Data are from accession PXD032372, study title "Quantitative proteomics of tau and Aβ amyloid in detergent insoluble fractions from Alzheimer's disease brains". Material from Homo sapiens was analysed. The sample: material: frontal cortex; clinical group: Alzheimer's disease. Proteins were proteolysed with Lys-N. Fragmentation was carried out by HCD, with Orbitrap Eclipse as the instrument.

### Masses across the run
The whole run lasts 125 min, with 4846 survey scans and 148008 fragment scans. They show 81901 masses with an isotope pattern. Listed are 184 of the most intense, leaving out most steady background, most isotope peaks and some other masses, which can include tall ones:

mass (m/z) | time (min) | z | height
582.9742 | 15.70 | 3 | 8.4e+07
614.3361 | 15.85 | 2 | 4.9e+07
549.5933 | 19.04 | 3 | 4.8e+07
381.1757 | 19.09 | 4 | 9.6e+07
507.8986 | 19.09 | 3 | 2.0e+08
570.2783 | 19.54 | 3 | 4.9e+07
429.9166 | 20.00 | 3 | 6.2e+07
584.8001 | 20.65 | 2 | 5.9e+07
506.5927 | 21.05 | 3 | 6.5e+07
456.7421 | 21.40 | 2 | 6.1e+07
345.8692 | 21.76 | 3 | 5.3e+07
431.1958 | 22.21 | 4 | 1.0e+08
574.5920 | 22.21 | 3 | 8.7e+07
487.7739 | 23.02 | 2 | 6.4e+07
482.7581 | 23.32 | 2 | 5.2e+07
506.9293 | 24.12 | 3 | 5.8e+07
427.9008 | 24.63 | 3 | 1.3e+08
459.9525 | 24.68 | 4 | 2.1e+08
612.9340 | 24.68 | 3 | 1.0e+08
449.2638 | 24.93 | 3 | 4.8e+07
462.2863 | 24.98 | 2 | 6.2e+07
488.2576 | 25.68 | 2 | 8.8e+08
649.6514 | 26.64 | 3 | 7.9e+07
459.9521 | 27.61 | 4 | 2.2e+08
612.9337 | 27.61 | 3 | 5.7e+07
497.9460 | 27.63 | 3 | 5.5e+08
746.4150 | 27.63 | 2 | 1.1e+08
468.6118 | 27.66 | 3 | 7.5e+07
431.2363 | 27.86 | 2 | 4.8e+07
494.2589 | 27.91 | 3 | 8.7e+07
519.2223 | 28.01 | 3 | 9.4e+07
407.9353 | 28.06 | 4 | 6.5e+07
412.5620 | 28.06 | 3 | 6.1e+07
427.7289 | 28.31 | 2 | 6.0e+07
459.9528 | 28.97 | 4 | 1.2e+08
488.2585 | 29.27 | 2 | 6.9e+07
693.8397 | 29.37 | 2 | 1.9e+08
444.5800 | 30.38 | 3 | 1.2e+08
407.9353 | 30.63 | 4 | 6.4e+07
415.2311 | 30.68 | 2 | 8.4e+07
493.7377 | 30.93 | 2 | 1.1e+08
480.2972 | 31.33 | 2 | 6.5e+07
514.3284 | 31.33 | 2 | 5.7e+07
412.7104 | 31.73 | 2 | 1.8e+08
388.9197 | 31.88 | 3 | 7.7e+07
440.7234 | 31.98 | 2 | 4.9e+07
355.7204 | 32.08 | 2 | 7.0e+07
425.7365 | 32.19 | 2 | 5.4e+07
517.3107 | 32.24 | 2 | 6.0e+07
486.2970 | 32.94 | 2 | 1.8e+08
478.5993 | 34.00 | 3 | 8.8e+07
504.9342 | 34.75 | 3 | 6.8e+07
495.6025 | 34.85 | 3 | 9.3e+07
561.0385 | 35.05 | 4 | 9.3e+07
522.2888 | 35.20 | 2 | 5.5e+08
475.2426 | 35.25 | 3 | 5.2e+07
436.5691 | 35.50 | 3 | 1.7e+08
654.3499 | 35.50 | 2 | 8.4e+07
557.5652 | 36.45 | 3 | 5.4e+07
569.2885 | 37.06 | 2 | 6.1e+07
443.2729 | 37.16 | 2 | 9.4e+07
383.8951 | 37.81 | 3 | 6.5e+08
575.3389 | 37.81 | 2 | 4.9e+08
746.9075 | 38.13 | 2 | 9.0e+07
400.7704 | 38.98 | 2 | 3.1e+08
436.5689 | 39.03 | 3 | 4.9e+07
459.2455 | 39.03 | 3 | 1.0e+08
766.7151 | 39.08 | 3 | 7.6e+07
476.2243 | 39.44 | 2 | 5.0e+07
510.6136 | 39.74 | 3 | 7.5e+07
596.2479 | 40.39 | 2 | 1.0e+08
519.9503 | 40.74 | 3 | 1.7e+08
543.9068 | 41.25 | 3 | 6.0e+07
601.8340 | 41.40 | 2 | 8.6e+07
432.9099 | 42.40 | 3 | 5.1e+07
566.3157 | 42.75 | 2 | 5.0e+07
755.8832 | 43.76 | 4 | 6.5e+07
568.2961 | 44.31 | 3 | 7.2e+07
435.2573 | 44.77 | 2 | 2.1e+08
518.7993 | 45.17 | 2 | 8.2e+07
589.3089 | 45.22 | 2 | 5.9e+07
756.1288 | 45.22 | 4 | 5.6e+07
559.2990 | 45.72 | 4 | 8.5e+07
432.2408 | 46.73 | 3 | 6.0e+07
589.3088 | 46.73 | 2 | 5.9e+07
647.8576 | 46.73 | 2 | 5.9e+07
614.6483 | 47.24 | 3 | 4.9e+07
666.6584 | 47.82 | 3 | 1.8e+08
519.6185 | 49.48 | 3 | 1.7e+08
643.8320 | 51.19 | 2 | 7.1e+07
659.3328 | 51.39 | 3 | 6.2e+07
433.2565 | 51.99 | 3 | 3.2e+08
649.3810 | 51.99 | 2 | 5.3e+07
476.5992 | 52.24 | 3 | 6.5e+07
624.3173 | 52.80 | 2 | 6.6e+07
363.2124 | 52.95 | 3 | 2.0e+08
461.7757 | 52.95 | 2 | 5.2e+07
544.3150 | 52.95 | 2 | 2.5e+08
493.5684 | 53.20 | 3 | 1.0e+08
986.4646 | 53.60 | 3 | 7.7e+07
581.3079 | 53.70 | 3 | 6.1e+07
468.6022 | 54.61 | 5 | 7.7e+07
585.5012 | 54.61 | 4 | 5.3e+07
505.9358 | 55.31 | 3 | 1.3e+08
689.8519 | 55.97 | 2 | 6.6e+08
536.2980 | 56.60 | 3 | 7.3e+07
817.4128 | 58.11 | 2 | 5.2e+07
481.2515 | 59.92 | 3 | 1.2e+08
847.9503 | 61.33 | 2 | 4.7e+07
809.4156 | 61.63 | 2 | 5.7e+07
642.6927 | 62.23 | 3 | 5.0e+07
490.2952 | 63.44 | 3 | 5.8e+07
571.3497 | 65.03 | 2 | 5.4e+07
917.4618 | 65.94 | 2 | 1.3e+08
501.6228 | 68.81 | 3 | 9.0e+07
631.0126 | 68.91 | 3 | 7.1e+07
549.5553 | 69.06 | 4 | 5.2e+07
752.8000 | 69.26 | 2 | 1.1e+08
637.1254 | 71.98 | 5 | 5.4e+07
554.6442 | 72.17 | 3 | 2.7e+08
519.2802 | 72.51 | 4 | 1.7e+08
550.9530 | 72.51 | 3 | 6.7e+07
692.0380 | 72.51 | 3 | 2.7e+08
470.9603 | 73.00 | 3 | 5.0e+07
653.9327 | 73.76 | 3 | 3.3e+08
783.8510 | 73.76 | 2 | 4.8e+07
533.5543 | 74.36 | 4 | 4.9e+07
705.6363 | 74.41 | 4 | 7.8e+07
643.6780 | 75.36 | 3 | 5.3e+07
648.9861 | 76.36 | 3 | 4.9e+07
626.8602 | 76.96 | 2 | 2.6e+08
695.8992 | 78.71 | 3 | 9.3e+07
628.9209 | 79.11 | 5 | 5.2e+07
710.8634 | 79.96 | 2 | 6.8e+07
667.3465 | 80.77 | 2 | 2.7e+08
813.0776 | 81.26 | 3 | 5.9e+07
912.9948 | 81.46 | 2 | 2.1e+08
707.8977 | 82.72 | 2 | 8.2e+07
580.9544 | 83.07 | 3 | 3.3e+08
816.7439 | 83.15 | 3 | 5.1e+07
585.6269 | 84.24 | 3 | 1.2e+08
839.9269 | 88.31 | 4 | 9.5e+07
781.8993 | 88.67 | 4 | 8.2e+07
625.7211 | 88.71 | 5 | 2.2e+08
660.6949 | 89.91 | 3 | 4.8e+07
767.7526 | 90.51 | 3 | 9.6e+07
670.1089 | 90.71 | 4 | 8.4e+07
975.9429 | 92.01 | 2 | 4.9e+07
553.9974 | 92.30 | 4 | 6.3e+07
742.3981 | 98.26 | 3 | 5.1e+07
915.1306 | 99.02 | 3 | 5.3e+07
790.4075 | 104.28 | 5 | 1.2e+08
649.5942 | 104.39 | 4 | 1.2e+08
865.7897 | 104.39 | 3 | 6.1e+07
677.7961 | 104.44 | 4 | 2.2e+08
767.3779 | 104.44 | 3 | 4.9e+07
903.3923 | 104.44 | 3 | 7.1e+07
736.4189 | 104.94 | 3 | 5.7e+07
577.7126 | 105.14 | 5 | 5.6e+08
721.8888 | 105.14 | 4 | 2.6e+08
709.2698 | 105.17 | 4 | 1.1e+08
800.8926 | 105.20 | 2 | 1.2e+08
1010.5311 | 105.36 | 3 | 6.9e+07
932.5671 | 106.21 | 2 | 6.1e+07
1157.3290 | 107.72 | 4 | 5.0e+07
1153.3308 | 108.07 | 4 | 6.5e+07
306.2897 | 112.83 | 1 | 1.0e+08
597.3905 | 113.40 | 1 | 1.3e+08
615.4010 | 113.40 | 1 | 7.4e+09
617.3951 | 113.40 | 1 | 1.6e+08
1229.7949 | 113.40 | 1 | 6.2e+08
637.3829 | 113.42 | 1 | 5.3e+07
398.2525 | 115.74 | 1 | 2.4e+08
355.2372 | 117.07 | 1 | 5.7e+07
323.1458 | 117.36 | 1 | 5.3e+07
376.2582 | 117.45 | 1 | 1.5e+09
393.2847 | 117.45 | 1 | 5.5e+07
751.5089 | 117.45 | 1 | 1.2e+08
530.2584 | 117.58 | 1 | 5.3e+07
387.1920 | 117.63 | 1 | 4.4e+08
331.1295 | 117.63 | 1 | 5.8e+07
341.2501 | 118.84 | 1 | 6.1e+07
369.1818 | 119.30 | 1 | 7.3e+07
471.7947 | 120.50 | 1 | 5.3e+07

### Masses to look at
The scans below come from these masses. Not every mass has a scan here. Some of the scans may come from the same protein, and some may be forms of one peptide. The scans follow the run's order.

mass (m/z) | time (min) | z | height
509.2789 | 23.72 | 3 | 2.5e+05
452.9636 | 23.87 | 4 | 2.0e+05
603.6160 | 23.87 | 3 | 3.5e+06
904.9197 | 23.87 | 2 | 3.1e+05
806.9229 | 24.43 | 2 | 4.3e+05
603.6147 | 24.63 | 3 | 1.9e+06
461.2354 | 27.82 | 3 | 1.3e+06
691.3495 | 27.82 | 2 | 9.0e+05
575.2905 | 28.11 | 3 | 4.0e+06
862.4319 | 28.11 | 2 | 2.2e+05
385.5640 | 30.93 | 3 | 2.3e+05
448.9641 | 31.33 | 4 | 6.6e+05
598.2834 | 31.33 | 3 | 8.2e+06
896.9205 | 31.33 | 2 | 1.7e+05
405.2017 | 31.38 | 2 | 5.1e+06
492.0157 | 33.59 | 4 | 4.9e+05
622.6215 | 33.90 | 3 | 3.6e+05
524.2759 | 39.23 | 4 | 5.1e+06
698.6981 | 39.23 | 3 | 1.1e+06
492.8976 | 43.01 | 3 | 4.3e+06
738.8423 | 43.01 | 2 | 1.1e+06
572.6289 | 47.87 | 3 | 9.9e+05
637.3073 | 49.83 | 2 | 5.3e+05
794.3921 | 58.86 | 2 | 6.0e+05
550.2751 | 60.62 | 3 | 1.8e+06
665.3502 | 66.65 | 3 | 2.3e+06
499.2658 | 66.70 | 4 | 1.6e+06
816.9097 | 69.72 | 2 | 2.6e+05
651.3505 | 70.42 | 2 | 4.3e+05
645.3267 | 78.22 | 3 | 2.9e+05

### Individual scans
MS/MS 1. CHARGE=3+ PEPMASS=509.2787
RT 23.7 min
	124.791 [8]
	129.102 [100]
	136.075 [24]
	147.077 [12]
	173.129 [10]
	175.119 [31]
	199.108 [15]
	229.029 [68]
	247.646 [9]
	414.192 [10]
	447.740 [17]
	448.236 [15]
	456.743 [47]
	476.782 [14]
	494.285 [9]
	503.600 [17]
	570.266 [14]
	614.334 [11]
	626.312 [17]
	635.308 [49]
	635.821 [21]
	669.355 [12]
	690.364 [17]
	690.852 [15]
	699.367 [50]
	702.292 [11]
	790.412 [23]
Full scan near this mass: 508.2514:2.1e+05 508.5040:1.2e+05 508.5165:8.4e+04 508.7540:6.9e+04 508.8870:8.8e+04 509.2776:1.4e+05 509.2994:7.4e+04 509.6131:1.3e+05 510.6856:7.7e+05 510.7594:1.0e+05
Likeliest peptide: KKLEDFRDYRR
Confidence in the match: secure, 99%
Ions assigned: [(129.102, "b2²⁺"), (136.075, "Y immonium"), (175.119, "y1"), (247.646, "y3²⁺"), (447.740, "y6-H2O²⁺"), (448.236, "y6-NH3²⁺"), (456.743, "y6²⁺"), (494.285, "y3"), (503.600, "parent-NH3³⁺"), (570.266, "y8-NH3²⁺"), (626.312, "y9-H2O²⁺"), (690.364, "y10-H2O²⁺"), (690.852, "y10-NH3²⁺"), (699.367, "y10²⁺")]

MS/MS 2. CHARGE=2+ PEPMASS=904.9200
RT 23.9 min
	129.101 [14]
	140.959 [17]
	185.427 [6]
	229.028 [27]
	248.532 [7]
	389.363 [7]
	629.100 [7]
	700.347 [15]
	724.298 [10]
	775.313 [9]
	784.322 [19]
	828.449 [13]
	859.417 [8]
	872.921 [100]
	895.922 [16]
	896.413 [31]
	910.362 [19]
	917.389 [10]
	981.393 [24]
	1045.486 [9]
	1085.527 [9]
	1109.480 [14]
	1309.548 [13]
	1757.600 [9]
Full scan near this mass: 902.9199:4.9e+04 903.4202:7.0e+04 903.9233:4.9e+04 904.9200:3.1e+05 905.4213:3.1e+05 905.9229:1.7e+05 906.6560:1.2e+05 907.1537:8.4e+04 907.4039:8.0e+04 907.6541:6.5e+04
Likeliest peptide: KLEEAEKAADESERGM(+15.99)
Confidence in the match: probable, 90%
Ions assigned: [(700.347, "b6"), (724.298, "y6"), (775.313, "y14-H2O²⁺"), (784.322, "y14²⁺"), (828.449, "b7"), (872.921, "parent-CH4SO²⁺"), (895.922, "parent-H2O²⁺"), (896.413, "parent-NH3²⁺"), (910.362, "y8"), (917.389, "y9-CH4SO"), (981.393, "y9"), (1045.486, "y10-CH4SO"), (1085.527, "b10"), (1109.480, "y10"), (1309.548, "y12")]

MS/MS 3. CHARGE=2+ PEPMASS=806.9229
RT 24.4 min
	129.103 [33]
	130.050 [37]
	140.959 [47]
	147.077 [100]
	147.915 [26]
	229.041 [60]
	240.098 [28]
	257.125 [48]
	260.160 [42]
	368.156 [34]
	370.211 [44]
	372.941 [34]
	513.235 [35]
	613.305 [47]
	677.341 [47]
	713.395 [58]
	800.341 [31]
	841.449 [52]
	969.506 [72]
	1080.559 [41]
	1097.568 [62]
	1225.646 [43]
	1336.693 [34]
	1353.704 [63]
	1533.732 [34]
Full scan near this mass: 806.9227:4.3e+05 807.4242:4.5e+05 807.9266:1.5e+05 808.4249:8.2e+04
Likeliest peptide: KSLQQQQQQQQLQ
Confidence in the match: secure, 99%
Ions assigned: [(130.050, "y1-NH3"), (147.077, "y1"), (257.125, "int. QQ"), (260.160, "y2"), (370.211, "y3-H2O"), (677.341, "b11²⁺"), (713.395, "b6"), (841.449, "b7"), (969.506, "b8"), (1080.559, "b9-NH3"), (1097.568, "b9"), (1225.646, "b10"), (1353.704, "b11")]

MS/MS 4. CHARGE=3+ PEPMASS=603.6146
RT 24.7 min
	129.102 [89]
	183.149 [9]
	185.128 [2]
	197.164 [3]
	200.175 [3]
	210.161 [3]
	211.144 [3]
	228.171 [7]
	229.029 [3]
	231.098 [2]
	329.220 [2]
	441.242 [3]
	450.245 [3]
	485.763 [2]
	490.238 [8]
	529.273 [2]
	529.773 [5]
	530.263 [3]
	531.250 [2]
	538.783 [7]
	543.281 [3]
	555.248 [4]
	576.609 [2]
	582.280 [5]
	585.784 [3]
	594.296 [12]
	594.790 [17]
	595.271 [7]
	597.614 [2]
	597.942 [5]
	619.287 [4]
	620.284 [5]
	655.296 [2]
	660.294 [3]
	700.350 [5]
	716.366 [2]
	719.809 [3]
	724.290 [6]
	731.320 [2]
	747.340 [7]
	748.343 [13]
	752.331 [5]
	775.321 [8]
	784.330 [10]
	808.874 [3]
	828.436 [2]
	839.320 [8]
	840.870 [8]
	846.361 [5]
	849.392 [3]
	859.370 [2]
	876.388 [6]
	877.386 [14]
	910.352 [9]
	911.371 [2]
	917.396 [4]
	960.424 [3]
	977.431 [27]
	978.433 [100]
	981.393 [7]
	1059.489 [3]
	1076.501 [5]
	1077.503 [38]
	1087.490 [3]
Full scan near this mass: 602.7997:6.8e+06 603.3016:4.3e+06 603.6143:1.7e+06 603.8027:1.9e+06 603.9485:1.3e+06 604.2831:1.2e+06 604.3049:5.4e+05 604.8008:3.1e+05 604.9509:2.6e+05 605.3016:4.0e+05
Same neutral mass as scan 2, in a different charge state. Shared peaks include scan 2's b6, y6, y8, y9 and y14²⁺.
Likeliest peptide: KLEEAEKAADESERGM(+15.99)
Confidence in the match: secure, 99%
Ions assigned: [(441.242, "b8-H2O²⁺"), (450.245, "b8²⁺"), (485.763, "b9²⁺"), (531.250, "y5-CH4SO"), (543.281, "b10²⁺"), (555.248, "y10²⁺"), (582.280, "parent-CH4SO³⁺"), (597.614, "parent-H2O³⁺"), (597.942, "parent-NH3³⁺"), (660.294, "y6-CH4SO"), (700.350, "b6"), (719.809, "y13²⁺"), (724.290, "y6"), (752.331, "y14-CH4SO²⁺"), (775.321, "y14-H2O²⁺"), (784.330, "y14²⁺"), (808.874, "y15-CH4SO²⁺"), (839.320, "y7"), (840.870, "y15²⁺"), (846.361, "y8-CH4SO"), (910.352, "y8"), (917.396, "y9-CH4SO"), (981.393, "y9")]
Likely interfering peptide: KVTEQEWRE (2+), giving b2 228.171, b3 329.220, y3 490.238, y4 619.287, y5 747.340, y6 876.388, y7 977.431, y8 1076.501

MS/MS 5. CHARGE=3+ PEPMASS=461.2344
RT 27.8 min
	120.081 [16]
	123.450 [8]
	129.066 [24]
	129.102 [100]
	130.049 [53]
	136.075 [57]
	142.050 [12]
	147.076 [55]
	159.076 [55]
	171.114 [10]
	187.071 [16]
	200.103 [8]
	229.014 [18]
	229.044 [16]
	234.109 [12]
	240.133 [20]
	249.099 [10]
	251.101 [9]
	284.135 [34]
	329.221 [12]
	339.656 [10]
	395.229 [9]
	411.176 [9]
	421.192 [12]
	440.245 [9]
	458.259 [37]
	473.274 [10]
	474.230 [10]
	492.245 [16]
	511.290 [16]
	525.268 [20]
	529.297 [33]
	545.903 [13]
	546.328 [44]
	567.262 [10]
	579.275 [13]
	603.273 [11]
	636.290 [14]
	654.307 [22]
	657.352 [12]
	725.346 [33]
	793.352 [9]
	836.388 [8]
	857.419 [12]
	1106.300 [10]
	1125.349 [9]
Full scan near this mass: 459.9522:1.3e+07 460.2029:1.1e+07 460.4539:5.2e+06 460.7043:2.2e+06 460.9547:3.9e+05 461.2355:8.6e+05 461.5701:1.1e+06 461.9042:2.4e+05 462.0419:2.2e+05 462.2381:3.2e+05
Likeliest peptide: KSLEAQAEKYSQ
Confidence in the match: secure, 99%
Ions assigned: [(129.066, "y1-H2O"), (130.049, "y1-NH3"), (136.075, "Y immonium"), (147.076, "y1"), (200.103, "int. AQ"), (234.109, "y2"), (251.101, "int. YS"), (329.221, "b3"), (440.245, "b4-H2O"), (458.259, "b4"), (492.245, "int. AEKY"), (511.290, "b5-H2O"), (525.268, "y4"), (529.297, "b5"), (636.290, "y5-H2O"), (654.307, "y5"), (657.352, "b6"), (725.346, "y6"), (836.388, "y7-NH3")]

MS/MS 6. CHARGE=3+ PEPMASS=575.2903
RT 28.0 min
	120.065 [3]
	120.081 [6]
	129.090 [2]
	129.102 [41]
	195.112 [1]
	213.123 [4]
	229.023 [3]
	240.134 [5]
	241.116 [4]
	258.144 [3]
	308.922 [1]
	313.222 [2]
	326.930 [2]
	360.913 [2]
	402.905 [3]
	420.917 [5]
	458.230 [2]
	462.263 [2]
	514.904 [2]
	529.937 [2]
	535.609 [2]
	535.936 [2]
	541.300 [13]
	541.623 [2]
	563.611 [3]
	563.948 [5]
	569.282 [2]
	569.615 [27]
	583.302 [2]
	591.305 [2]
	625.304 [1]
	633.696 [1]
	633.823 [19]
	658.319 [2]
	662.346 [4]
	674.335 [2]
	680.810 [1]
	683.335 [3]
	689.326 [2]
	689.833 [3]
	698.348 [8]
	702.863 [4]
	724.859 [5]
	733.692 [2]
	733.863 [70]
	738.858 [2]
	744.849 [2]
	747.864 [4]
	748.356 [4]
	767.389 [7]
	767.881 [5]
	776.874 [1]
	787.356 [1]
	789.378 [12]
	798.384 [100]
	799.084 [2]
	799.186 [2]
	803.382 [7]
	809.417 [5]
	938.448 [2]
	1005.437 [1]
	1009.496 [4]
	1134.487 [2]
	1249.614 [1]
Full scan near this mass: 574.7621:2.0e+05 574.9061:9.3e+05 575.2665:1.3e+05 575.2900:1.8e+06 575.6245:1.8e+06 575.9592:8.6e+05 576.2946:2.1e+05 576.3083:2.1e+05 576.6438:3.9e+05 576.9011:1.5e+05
Likeliest peptide: KEAETRAEFAERSVT
Confidence in the match: secure, 99%
Ions assigned: [(120.065, "y1"), (120.081, "F immonium"), (240.134, "b2-H2O"), (241.116, "b2-NH3"), (258.144, "b2"), (458.230, "b4"), (462.263, "y4"), (569.282, "parent-H2O³⁺"), (569.615, "parent-NH3³⁺"), (583.302, "y10²⁺"), (591.305, "y5"), (625.304, "y11-NH3²⁺"), (633.823, "y11²⁺"), (662.346, "y6"), (689.833, "y12-NH3²⁺"), (698.348, "y12²⁺"), (724.859, "y13-H2O²⁺"), (733.863, "y13²⁺"), (744.849, "b13-NH3²⁺"), (789.378, "y14-H2O²⁺"), (798.384, "y14²⁺"), (809.417, "y7"), (938.448, "y8"), (1009.496, "y9"), (1249.614, "y11-NH3")]

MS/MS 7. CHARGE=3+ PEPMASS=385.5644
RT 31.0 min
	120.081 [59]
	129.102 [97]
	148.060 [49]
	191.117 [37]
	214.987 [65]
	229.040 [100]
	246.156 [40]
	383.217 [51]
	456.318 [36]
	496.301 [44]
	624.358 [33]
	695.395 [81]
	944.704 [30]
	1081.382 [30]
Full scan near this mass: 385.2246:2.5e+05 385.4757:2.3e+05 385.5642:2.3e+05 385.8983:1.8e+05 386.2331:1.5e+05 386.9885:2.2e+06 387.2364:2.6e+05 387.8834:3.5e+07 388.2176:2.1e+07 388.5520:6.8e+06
Likeliest peptide: KAFLAQIHAR
Confidence in the match: secure, 99%
Ions assigned: [(120.081, "F immonium"), (246.156, "y2"), (383.217, "y3"), (496.301, "y4"), (624.358, "y5"), (695.395, "y6")]

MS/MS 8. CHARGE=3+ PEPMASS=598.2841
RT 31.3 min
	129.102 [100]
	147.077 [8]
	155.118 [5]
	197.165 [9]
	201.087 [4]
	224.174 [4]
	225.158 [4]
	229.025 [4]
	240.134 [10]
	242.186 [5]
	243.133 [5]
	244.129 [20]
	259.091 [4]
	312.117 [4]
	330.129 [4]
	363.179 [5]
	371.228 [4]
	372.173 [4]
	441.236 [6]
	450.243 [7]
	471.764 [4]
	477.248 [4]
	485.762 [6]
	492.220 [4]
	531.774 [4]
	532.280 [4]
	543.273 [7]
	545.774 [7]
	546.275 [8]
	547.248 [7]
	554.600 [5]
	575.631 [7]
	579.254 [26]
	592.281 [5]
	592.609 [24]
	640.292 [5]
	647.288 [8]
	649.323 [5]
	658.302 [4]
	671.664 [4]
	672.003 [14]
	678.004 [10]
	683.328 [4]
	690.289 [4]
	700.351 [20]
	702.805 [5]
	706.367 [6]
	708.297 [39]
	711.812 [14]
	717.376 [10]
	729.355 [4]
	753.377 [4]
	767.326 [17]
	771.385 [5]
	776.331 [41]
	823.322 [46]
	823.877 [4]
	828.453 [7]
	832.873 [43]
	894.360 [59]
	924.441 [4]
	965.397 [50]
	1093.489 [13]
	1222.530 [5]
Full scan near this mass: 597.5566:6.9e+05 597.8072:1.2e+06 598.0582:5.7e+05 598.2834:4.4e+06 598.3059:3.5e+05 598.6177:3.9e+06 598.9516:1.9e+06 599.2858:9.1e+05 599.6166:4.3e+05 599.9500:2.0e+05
Compared with scan 4, the neutral mass is about 15.99 Da lighter. Recurring here: scan 4's b6, b8²⁺, b9²⁺ and b10²⁺. Moved by the same mass, divided by the ion's charge: scan 4's y6 to 708.297, y7 to 823.322, y8 to 894.360, y9 to 965.397, y10²⁺ to 547.248.
Likeliest peptide: KLEEAEKAADESERGM
Confidence in the match: secure, 99%
Ions assigned: [(201.087, "int. EA"), (224.174, "b2-H2O"), (225.158, "b2-NH3"), (242.186, "b2"), (243.133, "int. LE"), (259.091, "int. EE"), (312.117, "int. EEA-H2O"), (330.129, "int. EEA"), (363.179, "y3"), (371.228, "b3"), (372.173, "int. LEE"), (441.236, "b8-H2O²⁺"), (450.243, "b8²⁺"), (477.248, "b9-NH3²⁺"), (485.762, "b9²⁺"), (492.220, "y4"), (543.273, "b10²⁺"), (547.248, "y10²⁺"), (579.254, "y5"), (592.281, "parent-H2O³⁺"), (592.609, "parent-NH3³⁺"), (647.288, "y12²⁺"), (683.328, "b6-NH3"), (690.289, "y6-H2O"), (700.351, "b6"), (702.805, "y13-H2O²⁺"), (708.297, "y6"), (711.812, "y13²⁺"), (767.326, "y14-H2O²⁺"), (776.331, "y14²⁺"), (823.322, "y7"), (832.873, "y15²⁺"), (894.360, "y8"), (965.397, "y9"), (1093.489, "y10"), (1222.530, "y11")]

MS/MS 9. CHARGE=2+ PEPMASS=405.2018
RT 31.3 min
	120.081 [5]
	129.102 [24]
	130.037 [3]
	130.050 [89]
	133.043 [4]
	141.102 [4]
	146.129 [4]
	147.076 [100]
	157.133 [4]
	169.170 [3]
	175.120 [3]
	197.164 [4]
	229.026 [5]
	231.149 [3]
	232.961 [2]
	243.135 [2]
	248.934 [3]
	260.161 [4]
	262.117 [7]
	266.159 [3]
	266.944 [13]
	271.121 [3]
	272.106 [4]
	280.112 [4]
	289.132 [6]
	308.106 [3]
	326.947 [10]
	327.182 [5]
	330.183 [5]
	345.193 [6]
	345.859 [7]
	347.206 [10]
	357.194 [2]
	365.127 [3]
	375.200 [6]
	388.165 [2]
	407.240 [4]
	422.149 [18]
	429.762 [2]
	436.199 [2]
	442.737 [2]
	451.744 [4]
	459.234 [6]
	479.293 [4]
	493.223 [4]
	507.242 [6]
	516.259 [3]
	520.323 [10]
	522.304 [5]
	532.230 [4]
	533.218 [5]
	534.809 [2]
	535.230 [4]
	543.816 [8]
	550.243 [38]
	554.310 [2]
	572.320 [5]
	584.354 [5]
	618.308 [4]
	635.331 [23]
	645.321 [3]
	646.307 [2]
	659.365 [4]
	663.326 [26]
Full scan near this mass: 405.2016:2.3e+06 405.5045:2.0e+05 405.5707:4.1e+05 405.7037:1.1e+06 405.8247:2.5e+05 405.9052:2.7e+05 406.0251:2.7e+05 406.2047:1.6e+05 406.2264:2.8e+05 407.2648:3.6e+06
Likeliest peptide: KC(+57.02)FGGLQ
Confidence in the match: secure, 99%
Ions assigned: [(120.081, "F immonium"), (130.050, "y1-NH3"), (133.043, "C(cam) immonium"), (147.076, "y1"), (243.135, "y2-NH3"), (260.161, "y2"), (262.117, "int. FGG"), (271.121, "b2-H2O"), (272.106, "b2-NH3"), (280.112, "int. C(+57.02)F-CO"), (289.132, "b2"), (308.106, "int. C(+57.02)F"), (365.127, "int. C(+57.02)FG"), (375.200, "int. FGGL"), (422.149, "int. C(+57.02)FGG"), (436.199, "b3"), (493.223, "b4"), (532.230, "b5-H2O"), (533.218, "b5-NH3"), (550.243, "b5"), (635.331, "a6"), (645.321, "b6-H2O"), (663.326, "b6")]

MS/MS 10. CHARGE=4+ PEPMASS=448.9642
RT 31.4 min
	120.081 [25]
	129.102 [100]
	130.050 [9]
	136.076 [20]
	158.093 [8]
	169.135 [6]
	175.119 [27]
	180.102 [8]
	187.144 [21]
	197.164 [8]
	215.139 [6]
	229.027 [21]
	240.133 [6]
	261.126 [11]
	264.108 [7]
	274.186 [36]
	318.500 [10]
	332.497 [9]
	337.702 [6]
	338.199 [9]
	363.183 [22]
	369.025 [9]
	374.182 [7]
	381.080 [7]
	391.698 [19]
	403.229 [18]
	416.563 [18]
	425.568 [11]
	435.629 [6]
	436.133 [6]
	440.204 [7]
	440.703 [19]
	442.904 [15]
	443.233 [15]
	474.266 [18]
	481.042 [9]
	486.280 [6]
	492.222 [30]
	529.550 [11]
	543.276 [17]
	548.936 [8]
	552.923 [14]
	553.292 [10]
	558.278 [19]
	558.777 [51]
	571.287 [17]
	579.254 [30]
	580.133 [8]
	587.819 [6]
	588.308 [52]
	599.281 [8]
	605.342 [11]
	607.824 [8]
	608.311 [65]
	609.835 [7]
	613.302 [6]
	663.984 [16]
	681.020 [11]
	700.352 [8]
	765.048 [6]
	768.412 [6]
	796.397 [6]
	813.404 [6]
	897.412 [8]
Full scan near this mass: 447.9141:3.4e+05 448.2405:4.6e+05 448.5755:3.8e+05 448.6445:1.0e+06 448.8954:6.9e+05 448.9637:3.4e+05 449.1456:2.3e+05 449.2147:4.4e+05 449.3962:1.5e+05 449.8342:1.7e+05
The same neutral mass as scan 8, at another charge and at about the same time. Shared peaks include scan 8's b6, b10²⁺, y3, y4 and y5.
Likeliest peptide: KLEEAEKAADESERGM
Confidence in the match: probable, 90%
Ions assigned: [(363.183, "y3"), (492.222, "y4"), (543.276, "b10²⁺"), (553.292, "b5-H2O"), (579.254, "y5"), (599.281, "b11-NH3²⁺"), (700.352, "b6")]

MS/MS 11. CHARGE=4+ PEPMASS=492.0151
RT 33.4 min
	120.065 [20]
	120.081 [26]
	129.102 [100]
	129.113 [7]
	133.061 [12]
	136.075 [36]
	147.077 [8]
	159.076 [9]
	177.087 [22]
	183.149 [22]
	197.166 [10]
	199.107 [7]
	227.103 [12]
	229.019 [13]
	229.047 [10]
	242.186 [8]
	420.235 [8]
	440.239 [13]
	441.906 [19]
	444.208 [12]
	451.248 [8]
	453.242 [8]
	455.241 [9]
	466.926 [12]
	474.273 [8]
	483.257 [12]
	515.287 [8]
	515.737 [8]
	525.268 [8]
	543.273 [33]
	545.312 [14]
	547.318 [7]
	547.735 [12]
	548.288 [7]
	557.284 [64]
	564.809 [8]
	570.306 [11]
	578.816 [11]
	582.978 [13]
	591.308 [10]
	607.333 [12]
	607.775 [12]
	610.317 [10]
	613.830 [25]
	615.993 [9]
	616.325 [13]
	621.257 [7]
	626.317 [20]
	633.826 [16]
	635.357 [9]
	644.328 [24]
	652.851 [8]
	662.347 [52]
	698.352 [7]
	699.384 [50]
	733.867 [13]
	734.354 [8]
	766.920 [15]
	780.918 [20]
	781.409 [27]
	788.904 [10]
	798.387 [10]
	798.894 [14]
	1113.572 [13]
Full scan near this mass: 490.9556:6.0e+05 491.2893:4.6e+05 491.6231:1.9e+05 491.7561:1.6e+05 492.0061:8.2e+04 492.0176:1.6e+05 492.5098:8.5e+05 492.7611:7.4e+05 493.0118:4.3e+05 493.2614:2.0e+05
Compared with scan 6, this peptide measures about 241.18 Da heavier. Shared peaks include that scan's y1, y5, y6, y11²⁺, y12²⁺, y13²⁺ and y14²⁺.
Likeliest peptide: KLKEAETRAEFAERSVT
Confidence in the match: secure, 99%
Ions assigned: [(120.065, "y1"), (120.081, "F immonium"), (129.113, "R immonium"), (242.186, "b2"), (570.306, "b10-NH3²⁺"), (578.816, "b10²⁺"), (582.978, "b15³⁺"), (591.308, "y5"), (615.993, "b16³⁺"), (616.325, "b16³⁺ isotope"), (633.826, "y11²⁺"), (644.328, "y6-H2O"), (662.347, "y6"), (698.352, "y12²⁺"), (733.867, "y13²⁺"), (798.387, "y14²⁺"), (798.894, "y14²⁺ isotope")]

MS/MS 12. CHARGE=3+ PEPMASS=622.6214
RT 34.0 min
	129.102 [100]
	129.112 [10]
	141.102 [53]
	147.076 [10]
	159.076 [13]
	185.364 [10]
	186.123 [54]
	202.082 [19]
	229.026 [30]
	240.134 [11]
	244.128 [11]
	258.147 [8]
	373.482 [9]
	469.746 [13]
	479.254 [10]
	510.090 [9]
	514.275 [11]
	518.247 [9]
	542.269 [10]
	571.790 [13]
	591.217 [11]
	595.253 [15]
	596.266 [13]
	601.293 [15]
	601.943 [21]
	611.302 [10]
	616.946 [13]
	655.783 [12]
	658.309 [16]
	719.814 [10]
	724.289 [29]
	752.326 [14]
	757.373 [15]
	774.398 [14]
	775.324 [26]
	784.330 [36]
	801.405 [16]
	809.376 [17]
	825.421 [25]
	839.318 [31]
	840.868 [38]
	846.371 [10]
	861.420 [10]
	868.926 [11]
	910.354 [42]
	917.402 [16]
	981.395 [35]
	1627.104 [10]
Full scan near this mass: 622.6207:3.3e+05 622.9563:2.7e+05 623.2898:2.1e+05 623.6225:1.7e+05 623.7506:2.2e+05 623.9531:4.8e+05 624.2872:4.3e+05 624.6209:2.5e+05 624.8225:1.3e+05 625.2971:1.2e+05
Against scan 2, the neutral mass is about 57.02 Da heavier. Recurring here: that scan's y6, y8, y9 and y14²⁺. Moved by the same mass: scan 2's b6 to 757.373.
Likeliest peptide: (+57.02)-KLEEAEKAADESERGM(+15.99)
Confidence in the match: uncertain, 60%
Close rivals: K(+57.02)LEEAEKAADESERGM(+15.99) (outside chance, 30%)
Too few site-determining ions to place the modification firmly.
Ions assigned (first sequence): [(129.112, "R immonium"), (141.102, "b2-H2O²⁺"), (159.076, "y2-CH4SO"), (186.123, "b1"), (240.134, "int. EK-H2O"), (258.147, "int. EK"), (469.746, "b8-H2O²⁺"), (514.275, "b9²⁺"), (571.790, "b10²⁺"), (595.253, "y5"), (601.293, "parent-CH4SO³⁺"), (611.302, "b5-NH3"), (616.946, "parent-NH3³⁺"), (719.814, "y13²⁺"), (724.289, "y6"), (752.326, "y14-CH4SO²⁺"), (757.373, "b6"), (775.324, "y14-H2O²⁺"), (784.330, "y14²⁺"), (839.318, "y7"), (840.868, "y15²⁺"), (910.354, "y8"), (981.395, "y9")]

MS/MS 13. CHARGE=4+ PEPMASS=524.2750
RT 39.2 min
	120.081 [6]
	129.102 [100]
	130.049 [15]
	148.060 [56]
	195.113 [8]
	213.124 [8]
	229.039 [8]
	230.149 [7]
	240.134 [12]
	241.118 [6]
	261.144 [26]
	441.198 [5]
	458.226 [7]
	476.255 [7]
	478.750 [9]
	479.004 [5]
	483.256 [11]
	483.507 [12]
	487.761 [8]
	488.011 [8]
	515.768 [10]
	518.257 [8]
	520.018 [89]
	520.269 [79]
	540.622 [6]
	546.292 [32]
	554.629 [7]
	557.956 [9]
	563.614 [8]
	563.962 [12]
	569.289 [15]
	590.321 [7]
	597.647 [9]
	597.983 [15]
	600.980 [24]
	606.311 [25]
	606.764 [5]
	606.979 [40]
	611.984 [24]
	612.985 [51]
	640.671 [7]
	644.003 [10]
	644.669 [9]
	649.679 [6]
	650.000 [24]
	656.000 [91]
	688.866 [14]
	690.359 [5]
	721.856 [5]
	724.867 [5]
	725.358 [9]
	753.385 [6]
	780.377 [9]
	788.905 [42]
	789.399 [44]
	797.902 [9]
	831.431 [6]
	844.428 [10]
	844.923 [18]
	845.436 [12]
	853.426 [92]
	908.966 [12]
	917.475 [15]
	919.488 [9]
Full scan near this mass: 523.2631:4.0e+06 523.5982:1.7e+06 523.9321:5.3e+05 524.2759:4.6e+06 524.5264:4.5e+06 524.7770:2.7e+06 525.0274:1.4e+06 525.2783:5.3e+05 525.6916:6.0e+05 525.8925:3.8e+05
Likeliest peptide: KEAETRAEFAERSVTKLE
Confidence in the match: secure, 99%
Ions assigned: [(120.081, "F immonium"), (130.049, "y1-H2O"), (148.060, "y1"), (230.149, "a2"), (240.134, "b2-H2O"), (241.118, "b2-NH3"), (261.144, "y2"), (441.198, "b4-NH3"), (458.226, "b4"), (520.018, "parent-NH3⁴⁺"), (520.269, "parent-NH3⁴⁺ isotope"), (546.292, "y14³⁺"), (569.289, "b15³⁺"), (590.321, "y10²⁺"), (611.984, "b16³⁺"), (612.985, "y16³⁺"), (649.679, "b17³⁺"), (656.000, "y17³⁺"), (690.359, "y12²⁺"), (844.428, "b15-H2O²⁺"), (844.923, "b15-H2O²⁺ isotope"), (853.426, "b15²⁺"), (908.966, "b16-NH3²⁺"), (917.475, "b16²⁺")]

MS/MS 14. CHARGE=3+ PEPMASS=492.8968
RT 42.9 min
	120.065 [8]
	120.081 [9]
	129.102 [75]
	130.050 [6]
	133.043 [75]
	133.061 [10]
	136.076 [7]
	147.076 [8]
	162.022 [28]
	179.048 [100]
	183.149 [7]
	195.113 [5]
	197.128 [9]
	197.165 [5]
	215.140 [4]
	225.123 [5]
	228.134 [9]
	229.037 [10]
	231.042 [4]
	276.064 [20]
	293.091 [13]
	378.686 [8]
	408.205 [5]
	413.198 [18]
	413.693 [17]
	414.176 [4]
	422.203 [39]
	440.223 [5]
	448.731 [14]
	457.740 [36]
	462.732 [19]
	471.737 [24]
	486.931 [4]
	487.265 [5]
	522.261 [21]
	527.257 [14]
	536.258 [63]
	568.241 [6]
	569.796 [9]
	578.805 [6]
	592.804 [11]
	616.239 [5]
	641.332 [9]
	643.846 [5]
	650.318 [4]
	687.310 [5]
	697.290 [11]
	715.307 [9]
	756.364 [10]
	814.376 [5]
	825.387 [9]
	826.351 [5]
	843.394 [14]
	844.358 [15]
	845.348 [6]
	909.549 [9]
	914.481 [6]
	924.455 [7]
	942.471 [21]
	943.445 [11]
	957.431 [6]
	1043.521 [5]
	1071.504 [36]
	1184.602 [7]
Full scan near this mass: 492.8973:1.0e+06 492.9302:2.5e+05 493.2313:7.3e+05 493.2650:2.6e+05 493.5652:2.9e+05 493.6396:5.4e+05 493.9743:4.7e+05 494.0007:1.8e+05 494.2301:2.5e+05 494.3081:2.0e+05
Likeliest peptide: KVFEHDSVELNC(+57.02)
Confidence in the match: secure, 99%
Ions assigned: [(120.081, "F immonium"), (133.043, "C(cam) immonium"), (179.048, "y1"), (228.134, "int. LN"), (276.064, "y2-NH3"), (293.091, "y2"), (378.686, "b6²⁺"), (413.198, "b7-H2O²⁺"), (413.693, "b7-NH3²⁺"), (414.176, "int. FEH"), (422.203, "b7²⁺"), (462.732, "b8-H2O²⁺"), (471.737, "b8²⁺"), (527.257, "b9-H2O²⁺"), (536.258, "b9²⁺"), (592.804, "b10²⁺"), (641.332, "b5"), (756.364, "b6"), (825.387, "b7-H2O"), (843.394, "b7"), (924.455, "b8-H2O"), (942.471, "b8"), (1071.504, "b9"), (1184.602, "b10")]

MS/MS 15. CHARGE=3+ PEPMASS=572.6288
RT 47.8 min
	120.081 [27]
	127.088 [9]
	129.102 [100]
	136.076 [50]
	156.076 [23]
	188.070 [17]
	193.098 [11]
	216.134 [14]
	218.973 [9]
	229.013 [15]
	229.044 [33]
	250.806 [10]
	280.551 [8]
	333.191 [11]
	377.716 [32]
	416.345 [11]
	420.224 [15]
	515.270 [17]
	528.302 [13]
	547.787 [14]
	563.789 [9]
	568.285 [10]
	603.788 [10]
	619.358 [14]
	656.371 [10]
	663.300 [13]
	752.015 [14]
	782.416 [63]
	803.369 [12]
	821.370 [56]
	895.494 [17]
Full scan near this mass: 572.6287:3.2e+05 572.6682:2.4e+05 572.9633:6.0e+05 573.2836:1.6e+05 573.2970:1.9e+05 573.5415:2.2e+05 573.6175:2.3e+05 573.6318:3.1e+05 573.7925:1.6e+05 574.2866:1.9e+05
Likeliest peptide: KKAFSGYLGTDQSKW
Confidence in the match: secure, 99%
Ions assigned: [(120.081, "F immonium"), (129.102, "b2²⁺"), (136.076, "Y immonium"), (216.134, "int. SK"), (333.191, "y2"), (420.224, "y3"), (619.358, "b6"), (663.300, "y5"), (782.416, "b7"), (803.369, "y7-H2O"), (821.370, "y7"), (895.494, "b8")]

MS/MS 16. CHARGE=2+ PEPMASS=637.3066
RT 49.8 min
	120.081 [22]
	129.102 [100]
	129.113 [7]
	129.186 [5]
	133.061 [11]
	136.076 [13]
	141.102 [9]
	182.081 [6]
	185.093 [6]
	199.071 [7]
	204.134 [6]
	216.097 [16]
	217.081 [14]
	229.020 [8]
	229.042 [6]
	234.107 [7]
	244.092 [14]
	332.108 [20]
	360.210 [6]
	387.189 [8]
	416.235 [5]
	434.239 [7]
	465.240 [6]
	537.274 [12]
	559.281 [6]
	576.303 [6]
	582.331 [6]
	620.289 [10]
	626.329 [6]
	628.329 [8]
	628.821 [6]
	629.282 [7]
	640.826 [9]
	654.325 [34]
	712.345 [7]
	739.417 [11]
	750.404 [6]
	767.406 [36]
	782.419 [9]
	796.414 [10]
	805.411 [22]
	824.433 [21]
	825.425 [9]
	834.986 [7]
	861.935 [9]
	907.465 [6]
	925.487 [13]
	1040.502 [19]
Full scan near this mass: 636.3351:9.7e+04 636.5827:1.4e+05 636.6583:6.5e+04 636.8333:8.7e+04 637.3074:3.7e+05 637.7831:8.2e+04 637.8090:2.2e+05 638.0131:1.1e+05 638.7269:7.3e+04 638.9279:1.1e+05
Likeliest peptide: KAFSGYLGTDQS
Confidence in the match: secure, 99%
Ions assigned: [(120.081, "F immonium"), (136.076, "Y immonium"), (216.097, "y2-H2O"), (217.081, "y2-NH3"), (234.107, "y2"), (244.092, "int. DQ"), (332.108, "y3-NH3"), (387.189, "int. LGTD"), (416.235, "b4-H2O"), (434.239, "b4"), (620.289, "y6"), (626.329, "a6"), (654.325, "b6"), (739.417, "a7"), (767.406, "b7"), (824.433, "b8"), (907.465, "b9-H2O"), (925.487, "b9"), (1040.502, "b10")]

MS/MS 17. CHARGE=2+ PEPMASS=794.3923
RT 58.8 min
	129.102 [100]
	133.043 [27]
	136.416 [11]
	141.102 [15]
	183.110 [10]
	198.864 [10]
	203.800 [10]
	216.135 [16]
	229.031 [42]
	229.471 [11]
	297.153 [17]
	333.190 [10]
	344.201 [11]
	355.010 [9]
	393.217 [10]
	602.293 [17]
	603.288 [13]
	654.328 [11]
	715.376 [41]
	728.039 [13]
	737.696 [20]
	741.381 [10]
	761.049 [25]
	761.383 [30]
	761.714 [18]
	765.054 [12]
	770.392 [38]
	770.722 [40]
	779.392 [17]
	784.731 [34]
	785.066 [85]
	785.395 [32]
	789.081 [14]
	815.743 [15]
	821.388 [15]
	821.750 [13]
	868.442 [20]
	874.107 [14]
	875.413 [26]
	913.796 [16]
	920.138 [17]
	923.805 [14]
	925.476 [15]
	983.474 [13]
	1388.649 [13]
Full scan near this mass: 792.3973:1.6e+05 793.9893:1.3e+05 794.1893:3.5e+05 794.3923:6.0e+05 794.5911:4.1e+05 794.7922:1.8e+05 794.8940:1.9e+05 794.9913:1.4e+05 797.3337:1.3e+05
Compared with scan 15, the neutral mass is about 128.09 Da lighter. Shared peaks include scan 15's y2 and y7. Shifted by that mass: scan 15's b7 to 654.328 (b6 here).
Likeliest peptide: KAFSGYLGTDQSKW
Confidence in the match: probable, 90%
Ions assigned: [(183.110, "b2-NH3"), (333.190, "y2"), (654.328, "b6"), (785.395, "parent-H2O²⁺"), (821.388, "y7"), (925.476, "b9"), (1388.649, "y12")]

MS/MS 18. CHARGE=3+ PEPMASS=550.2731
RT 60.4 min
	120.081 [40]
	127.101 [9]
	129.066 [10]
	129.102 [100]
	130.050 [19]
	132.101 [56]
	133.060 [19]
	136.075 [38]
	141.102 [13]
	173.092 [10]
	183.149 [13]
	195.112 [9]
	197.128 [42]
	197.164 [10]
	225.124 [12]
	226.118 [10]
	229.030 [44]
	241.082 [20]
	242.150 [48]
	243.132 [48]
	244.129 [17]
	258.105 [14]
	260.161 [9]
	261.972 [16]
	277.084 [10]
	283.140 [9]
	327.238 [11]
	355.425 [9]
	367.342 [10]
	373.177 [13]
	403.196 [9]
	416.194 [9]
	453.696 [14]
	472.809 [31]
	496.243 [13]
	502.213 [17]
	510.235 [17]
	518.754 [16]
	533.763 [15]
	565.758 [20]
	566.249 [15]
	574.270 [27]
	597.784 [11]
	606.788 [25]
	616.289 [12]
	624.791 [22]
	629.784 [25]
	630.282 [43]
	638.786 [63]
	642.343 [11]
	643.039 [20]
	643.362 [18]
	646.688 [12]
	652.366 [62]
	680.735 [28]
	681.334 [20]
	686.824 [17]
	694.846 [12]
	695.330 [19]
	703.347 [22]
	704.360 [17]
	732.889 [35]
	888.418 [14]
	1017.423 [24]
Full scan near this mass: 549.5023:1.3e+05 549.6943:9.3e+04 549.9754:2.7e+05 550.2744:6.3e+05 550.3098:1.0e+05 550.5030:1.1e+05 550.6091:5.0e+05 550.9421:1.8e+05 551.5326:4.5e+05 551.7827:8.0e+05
Likeliest peptide: KDEEKM(+15.99)ELQEIQL
Confidence in the match: uncertain, 50%
Close rivals: KDEEKM(+15.99)EIQEIQL (uncertain, 50%)
These differ only by I and L, which have the same mass.
Ions assigned (first sequence): [(132.101, "y1"), (226.118, "b2-H2O"), (242.150, "y2-H2O"), (243.132, "y2-NH3"), (244.129, "b2"), (260.161, "y2"), (373.177, "b3"), (453.696, "b7²⁺"), (502.213, "b4"), (510.235, "b8²⁺"), (565.758, "b9-NH3²⁺"), (574.270, "b9²⁺"), (629.784, "b10-H2O²⁺"), (630.282, "b10-NH3²⁺"), (638.786, "b10²⁺"), (686.824, "b11-NH3²⁺"), (694.846, "y11-NH3²⁺"), (695.330, "b11²⁺"), (703.347, "y11²⁺")]

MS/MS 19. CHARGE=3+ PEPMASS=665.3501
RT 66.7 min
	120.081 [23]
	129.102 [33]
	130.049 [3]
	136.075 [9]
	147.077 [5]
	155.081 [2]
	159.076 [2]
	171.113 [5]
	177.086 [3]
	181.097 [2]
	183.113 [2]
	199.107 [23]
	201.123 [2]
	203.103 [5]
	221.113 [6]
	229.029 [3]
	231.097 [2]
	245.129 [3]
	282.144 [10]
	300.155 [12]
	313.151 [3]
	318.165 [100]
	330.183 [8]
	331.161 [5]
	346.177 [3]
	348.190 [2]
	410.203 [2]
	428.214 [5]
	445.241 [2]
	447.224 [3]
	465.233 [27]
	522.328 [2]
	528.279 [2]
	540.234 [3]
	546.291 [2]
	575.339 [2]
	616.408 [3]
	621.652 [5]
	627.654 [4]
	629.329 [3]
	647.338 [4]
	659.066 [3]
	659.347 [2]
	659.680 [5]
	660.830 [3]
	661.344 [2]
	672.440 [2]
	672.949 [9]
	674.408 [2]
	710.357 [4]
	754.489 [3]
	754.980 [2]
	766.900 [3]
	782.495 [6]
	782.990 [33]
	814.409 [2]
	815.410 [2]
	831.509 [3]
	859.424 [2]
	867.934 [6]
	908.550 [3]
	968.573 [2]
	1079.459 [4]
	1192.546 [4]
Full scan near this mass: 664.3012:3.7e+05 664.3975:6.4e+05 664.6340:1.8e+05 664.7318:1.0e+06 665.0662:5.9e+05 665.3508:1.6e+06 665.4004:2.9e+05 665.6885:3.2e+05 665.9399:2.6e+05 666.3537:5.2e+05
Likeliest peptide: KEDRYEEEIKVLSDKL
Confidence in the match: probable, 90%
Ions assigned: [(136.075, "Y immonium"), (540.234, "b8²⁺"), (575.339, "y5"), (659.347, "parent-H2O³⁺"), (659.680, "parent-NH3³⁺"), (660.830, "b10²⁺"), (674.408, "y6"), (710.357, "b11²⁺"), (766.900, "b12²⁺"), (859.424, "b14-NH3²⁺"), (867.934, "b14²⁺"), (1079.459, "b8"), (1192.546, "b9")]

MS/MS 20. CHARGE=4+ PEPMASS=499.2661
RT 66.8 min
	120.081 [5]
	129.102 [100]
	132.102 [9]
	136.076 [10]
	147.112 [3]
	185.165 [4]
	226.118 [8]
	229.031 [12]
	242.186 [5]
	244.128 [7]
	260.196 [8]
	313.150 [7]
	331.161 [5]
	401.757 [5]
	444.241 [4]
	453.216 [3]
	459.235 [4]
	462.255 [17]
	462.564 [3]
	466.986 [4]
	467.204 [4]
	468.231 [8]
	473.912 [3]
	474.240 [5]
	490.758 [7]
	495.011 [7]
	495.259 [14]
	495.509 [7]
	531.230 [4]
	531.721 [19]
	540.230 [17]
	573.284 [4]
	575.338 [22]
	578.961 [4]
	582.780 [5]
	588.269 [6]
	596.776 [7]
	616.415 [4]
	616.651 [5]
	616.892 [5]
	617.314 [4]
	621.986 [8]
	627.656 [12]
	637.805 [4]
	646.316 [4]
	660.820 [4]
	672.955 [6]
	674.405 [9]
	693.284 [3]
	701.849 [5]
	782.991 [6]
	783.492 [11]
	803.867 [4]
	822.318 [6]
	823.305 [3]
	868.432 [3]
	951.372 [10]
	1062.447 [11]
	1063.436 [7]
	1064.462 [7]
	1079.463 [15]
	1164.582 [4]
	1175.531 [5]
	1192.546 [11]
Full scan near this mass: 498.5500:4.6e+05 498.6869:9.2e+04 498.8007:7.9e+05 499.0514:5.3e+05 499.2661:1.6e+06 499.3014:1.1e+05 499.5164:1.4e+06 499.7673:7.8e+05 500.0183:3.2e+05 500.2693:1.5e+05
Same neutral mass as scan 19, in a different charge state and at about the same time. The peaks in common include scan 19's b8, b8²⁺, b9, b10²⁺, y5 and y6.
Likeliest peptide: KEDRYEEEIKVLSDKL
Confidence in the match: probable, 90%
Ions assigned: [(132.102, "y1"), (136.076, "Y immonium"), (242.186, "y2-H2O"), (260.196, "y2"), (313.150, "int. SDK-H2O"), (331.161, "int. SDK"), (401.757, "y7²⁺"), (444.241, "y4-H2O"), (462.255, "y4"), (467.204, "b7-NH3²⁺"), (473.912, "b11³⁺"), (495.011, "parent-NH3⁴⁺"), (495.259, "parent-NH3⁴⁺ isotope"), (495.509, "parent-NH3⁴⁺ 2nd isotope"), (531.230, "b8-H2O²⁺"), (531.721, "b8-NH3²⁺"), (540.230, "b8²⁺"), (575.338, "y5"), (578.961, "b14³⁺"), (588.269, "b9-NH3²⁺"), (596.776, "b9²⁺"), (660.820, "b10²⁺"), (674.405, "y6"), (701.849, "b11-NH3²⁺"), (1062.447, "b8-NH3"), (1079.463, "b8"), (1175.531, "b9-NH3"), (1192.546, "b9")]

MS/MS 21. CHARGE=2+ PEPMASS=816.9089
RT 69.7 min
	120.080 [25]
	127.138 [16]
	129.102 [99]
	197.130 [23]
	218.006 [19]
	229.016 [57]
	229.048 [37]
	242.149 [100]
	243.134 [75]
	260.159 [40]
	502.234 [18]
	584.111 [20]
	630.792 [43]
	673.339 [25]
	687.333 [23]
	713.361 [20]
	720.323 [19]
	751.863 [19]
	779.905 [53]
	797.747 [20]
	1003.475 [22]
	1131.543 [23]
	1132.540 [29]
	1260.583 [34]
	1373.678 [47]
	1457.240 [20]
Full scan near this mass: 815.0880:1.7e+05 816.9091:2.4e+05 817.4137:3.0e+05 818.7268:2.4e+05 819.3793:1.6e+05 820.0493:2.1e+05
Likeliest peptide: KDEEKMELQEIQL
Confidence in the match: uncertain, 45%
Close rivals: KDEEKMEIQEIQL (uncertain, 45%)
These differ only by I and L, which have the same mass.
Ions assigned (first sequence): [(242.149, "y2-H2O"), (243.134, "y2-NH3"), (260.159, "y2"), (502.234, "b8²⁺"), (630.792, "b10²⁺"), (687.333, "b11²⁺"), (1003.475, "b8"), (1131.543, "b9"), (1132.540, "b9 isotope"), (1260.583, "b10"), (1373.678, "b11")]

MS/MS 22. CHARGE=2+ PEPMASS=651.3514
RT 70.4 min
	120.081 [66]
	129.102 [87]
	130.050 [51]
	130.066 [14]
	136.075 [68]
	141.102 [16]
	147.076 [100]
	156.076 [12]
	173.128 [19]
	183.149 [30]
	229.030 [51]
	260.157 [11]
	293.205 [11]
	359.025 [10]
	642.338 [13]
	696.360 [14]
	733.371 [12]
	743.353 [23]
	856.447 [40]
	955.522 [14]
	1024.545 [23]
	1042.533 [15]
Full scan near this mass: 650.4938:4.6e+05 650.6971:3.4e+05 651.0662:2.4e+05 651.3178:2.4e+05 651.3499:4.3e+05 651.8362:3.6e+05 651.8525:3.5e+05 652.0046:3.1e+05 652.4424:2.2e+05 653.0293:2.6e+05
Likeliest peptide: KQLEDELVSLQ
Confidence in the match: secure, 99%
Ions assigned: [(130.050, "y1-NH3"), (147.076, "y1"), (260.157, "y2"), (642.338, "parent-H2O²⁺"), (743.353, "b6"), (856.447, "b7"), (955.522, "b8"), (1024.545, "b9-H2O"), (1042.533, "b9")]

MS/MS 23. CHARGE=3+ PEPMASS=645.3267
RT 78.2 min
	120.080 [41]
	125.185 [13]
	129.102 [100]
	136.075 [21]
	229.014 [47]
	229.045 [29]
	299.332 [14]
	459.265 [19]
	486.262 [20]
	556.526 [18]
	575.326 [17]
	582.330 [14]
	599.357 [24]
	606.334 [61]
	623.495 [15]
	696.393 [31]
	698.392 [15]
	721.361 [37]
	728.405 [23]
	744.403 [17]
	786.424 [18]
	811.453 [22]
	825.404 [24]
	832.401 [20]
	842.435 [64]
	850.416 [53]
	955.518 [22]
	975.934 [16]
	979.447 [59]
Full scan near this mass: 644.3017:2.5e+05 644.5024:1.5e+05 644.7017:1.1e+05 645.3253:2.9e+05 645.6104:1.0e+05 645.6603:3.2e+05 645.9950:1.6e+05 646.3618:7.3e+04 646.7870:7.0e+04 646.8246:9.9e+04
Likeliest peptide: KAGTQIENIEEDFRNGL
Confidence in the match: secure, 99%
Ions assigned: [(120.080, "b3-H2O²⁺"), (459.265, "y4"), (486.262, "b5"), (582.330, "b6-NH3"), (599.357, "b6"), (606.334, "y5"), (721.361, "y6"), (825.404, "b8-NH3"), (832.401, "y7-H2O"), (842.435, "b8"), (850.416, "y7"), (955.518, "b9"), (979.447, "y8")]

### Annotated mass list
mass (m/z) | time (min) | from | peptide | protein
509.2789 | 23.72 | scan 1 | KKLEDFRDYRR | ACTN2
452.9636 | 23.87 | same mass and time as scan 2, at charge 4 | KLEEAEKAADESERGM(+15.99) | TPM1 (or a close relative)
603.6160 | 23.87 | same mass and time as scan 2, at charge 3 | KLEEAEKAADESERGM(+15.99) | TPM1 (or a close relative)
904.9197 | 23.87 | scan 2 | KLEEAEKAADESERGM(+15.99) | TPM1 (or a close relative)
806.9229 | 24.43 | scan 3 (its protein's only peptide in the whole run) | KSLQQQQQQQQLQ | MINK1 (rests on one peptide)
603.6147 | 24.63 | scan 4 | KLEEAEKAADESERGM(+15.99) | TPM1 (or a close relative)
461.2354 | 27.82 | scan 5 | KSLEAQAEKYSQ | TPM1 (or a close relative)
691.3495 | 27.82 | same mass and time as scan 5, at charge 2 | KSLEAQAEKYSQ | TPM1 (or a close relative)
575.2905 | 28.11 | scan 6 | KEAETRAEFAERSVT | TPM1
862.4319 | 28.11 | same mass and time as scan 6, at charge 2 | KEAETRAEFAERSVT | TPM1
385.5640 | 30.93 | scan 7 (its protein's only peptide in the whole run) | KAFLAQIHAR | DTNA (rests on one peptide)
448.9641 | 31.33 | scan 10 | KLEEAEKAADESERGM | TPM1 (or a close relative)
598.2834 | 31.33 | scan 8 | KLEEAEKAADESERGM | TPM1 (or a close relative)
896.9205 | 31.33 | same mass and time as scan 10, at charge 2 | KLEEAEKAADESERGM | TPM1 (or a close relative)
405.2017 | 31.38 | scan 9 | KC(+57.02)FGGLQ | ESD
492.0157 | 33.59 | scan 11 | KLKEAETRAEFAERSVT | TPM1
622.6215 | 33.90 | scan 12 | (+57.02)-KLEEAEKAADESERGM(+15.99) (site uncertain) | TPM1 (or a close relative)
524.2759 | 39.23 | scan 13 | KEAETRAEFAERSVTKLE | TPM1
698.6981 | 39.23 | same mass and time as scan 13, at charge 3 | KEAETRAEFAERSVTKLE | TPM1
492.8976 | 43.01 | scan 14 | KVFEHDSVELNC(+57.02) | ESD
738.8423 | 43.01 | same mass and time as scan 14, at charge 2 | KVFEHDSVELNC(+57.02) | ESD
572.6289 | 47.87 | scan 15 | KKAFSGYLGTDQSKW | ESD
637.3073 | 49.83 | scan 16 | KAFSGYLGTDQS | ESD
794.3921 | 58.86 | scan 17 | KAFSGYLGTDQSKW | ESD
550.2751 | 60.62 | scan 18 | KDEEKM(+15.99)ELQEIQL (I or L uncertain) | TPM1 (or a close relative)
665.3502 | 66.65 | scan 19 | KEDRYEEEIKVLSDKL | TPM1
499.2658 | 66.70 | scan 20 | KEDRYEEEIKVLSDKL | TPM1
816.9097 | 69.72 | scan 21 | KDEEKMELQEIQL (I or L uncertain) | TPM1 (or a close relative)
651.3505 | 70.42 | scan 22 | KQLEDELVSLQ | TPM1
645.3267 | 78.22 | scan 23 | KAGTQIENIEEDFRNGL | ACTN2 (or a close relative)

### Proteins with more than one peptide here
- Scans 1 and 23: 2 peptides of Alpha-actinin-2 (ACTN2, P35609). These scans cover residues 54-70 and 318-328 of its 894 residues. 1 of the peptides could also come from a close relative.
- Scans 2, 4, 5, 6, 8, 10, 11, 12, 13, 18, 19, 20, 21 and 22: 8 peptides of Tropomyosin alpha-1 chain (TPM1, P09493). These scans cover residues 37-47, 112-127, 136-148 and 205-250 of its 284 residues. 3 of the peptides could also come from a close relative.
- Scans 9, 14, 15, 16 and 17: 5 peptides of S-formylglutathione hydrolase (ESD, P10768). These scans cover residues 10-28 and 185-199 of its 282 residues.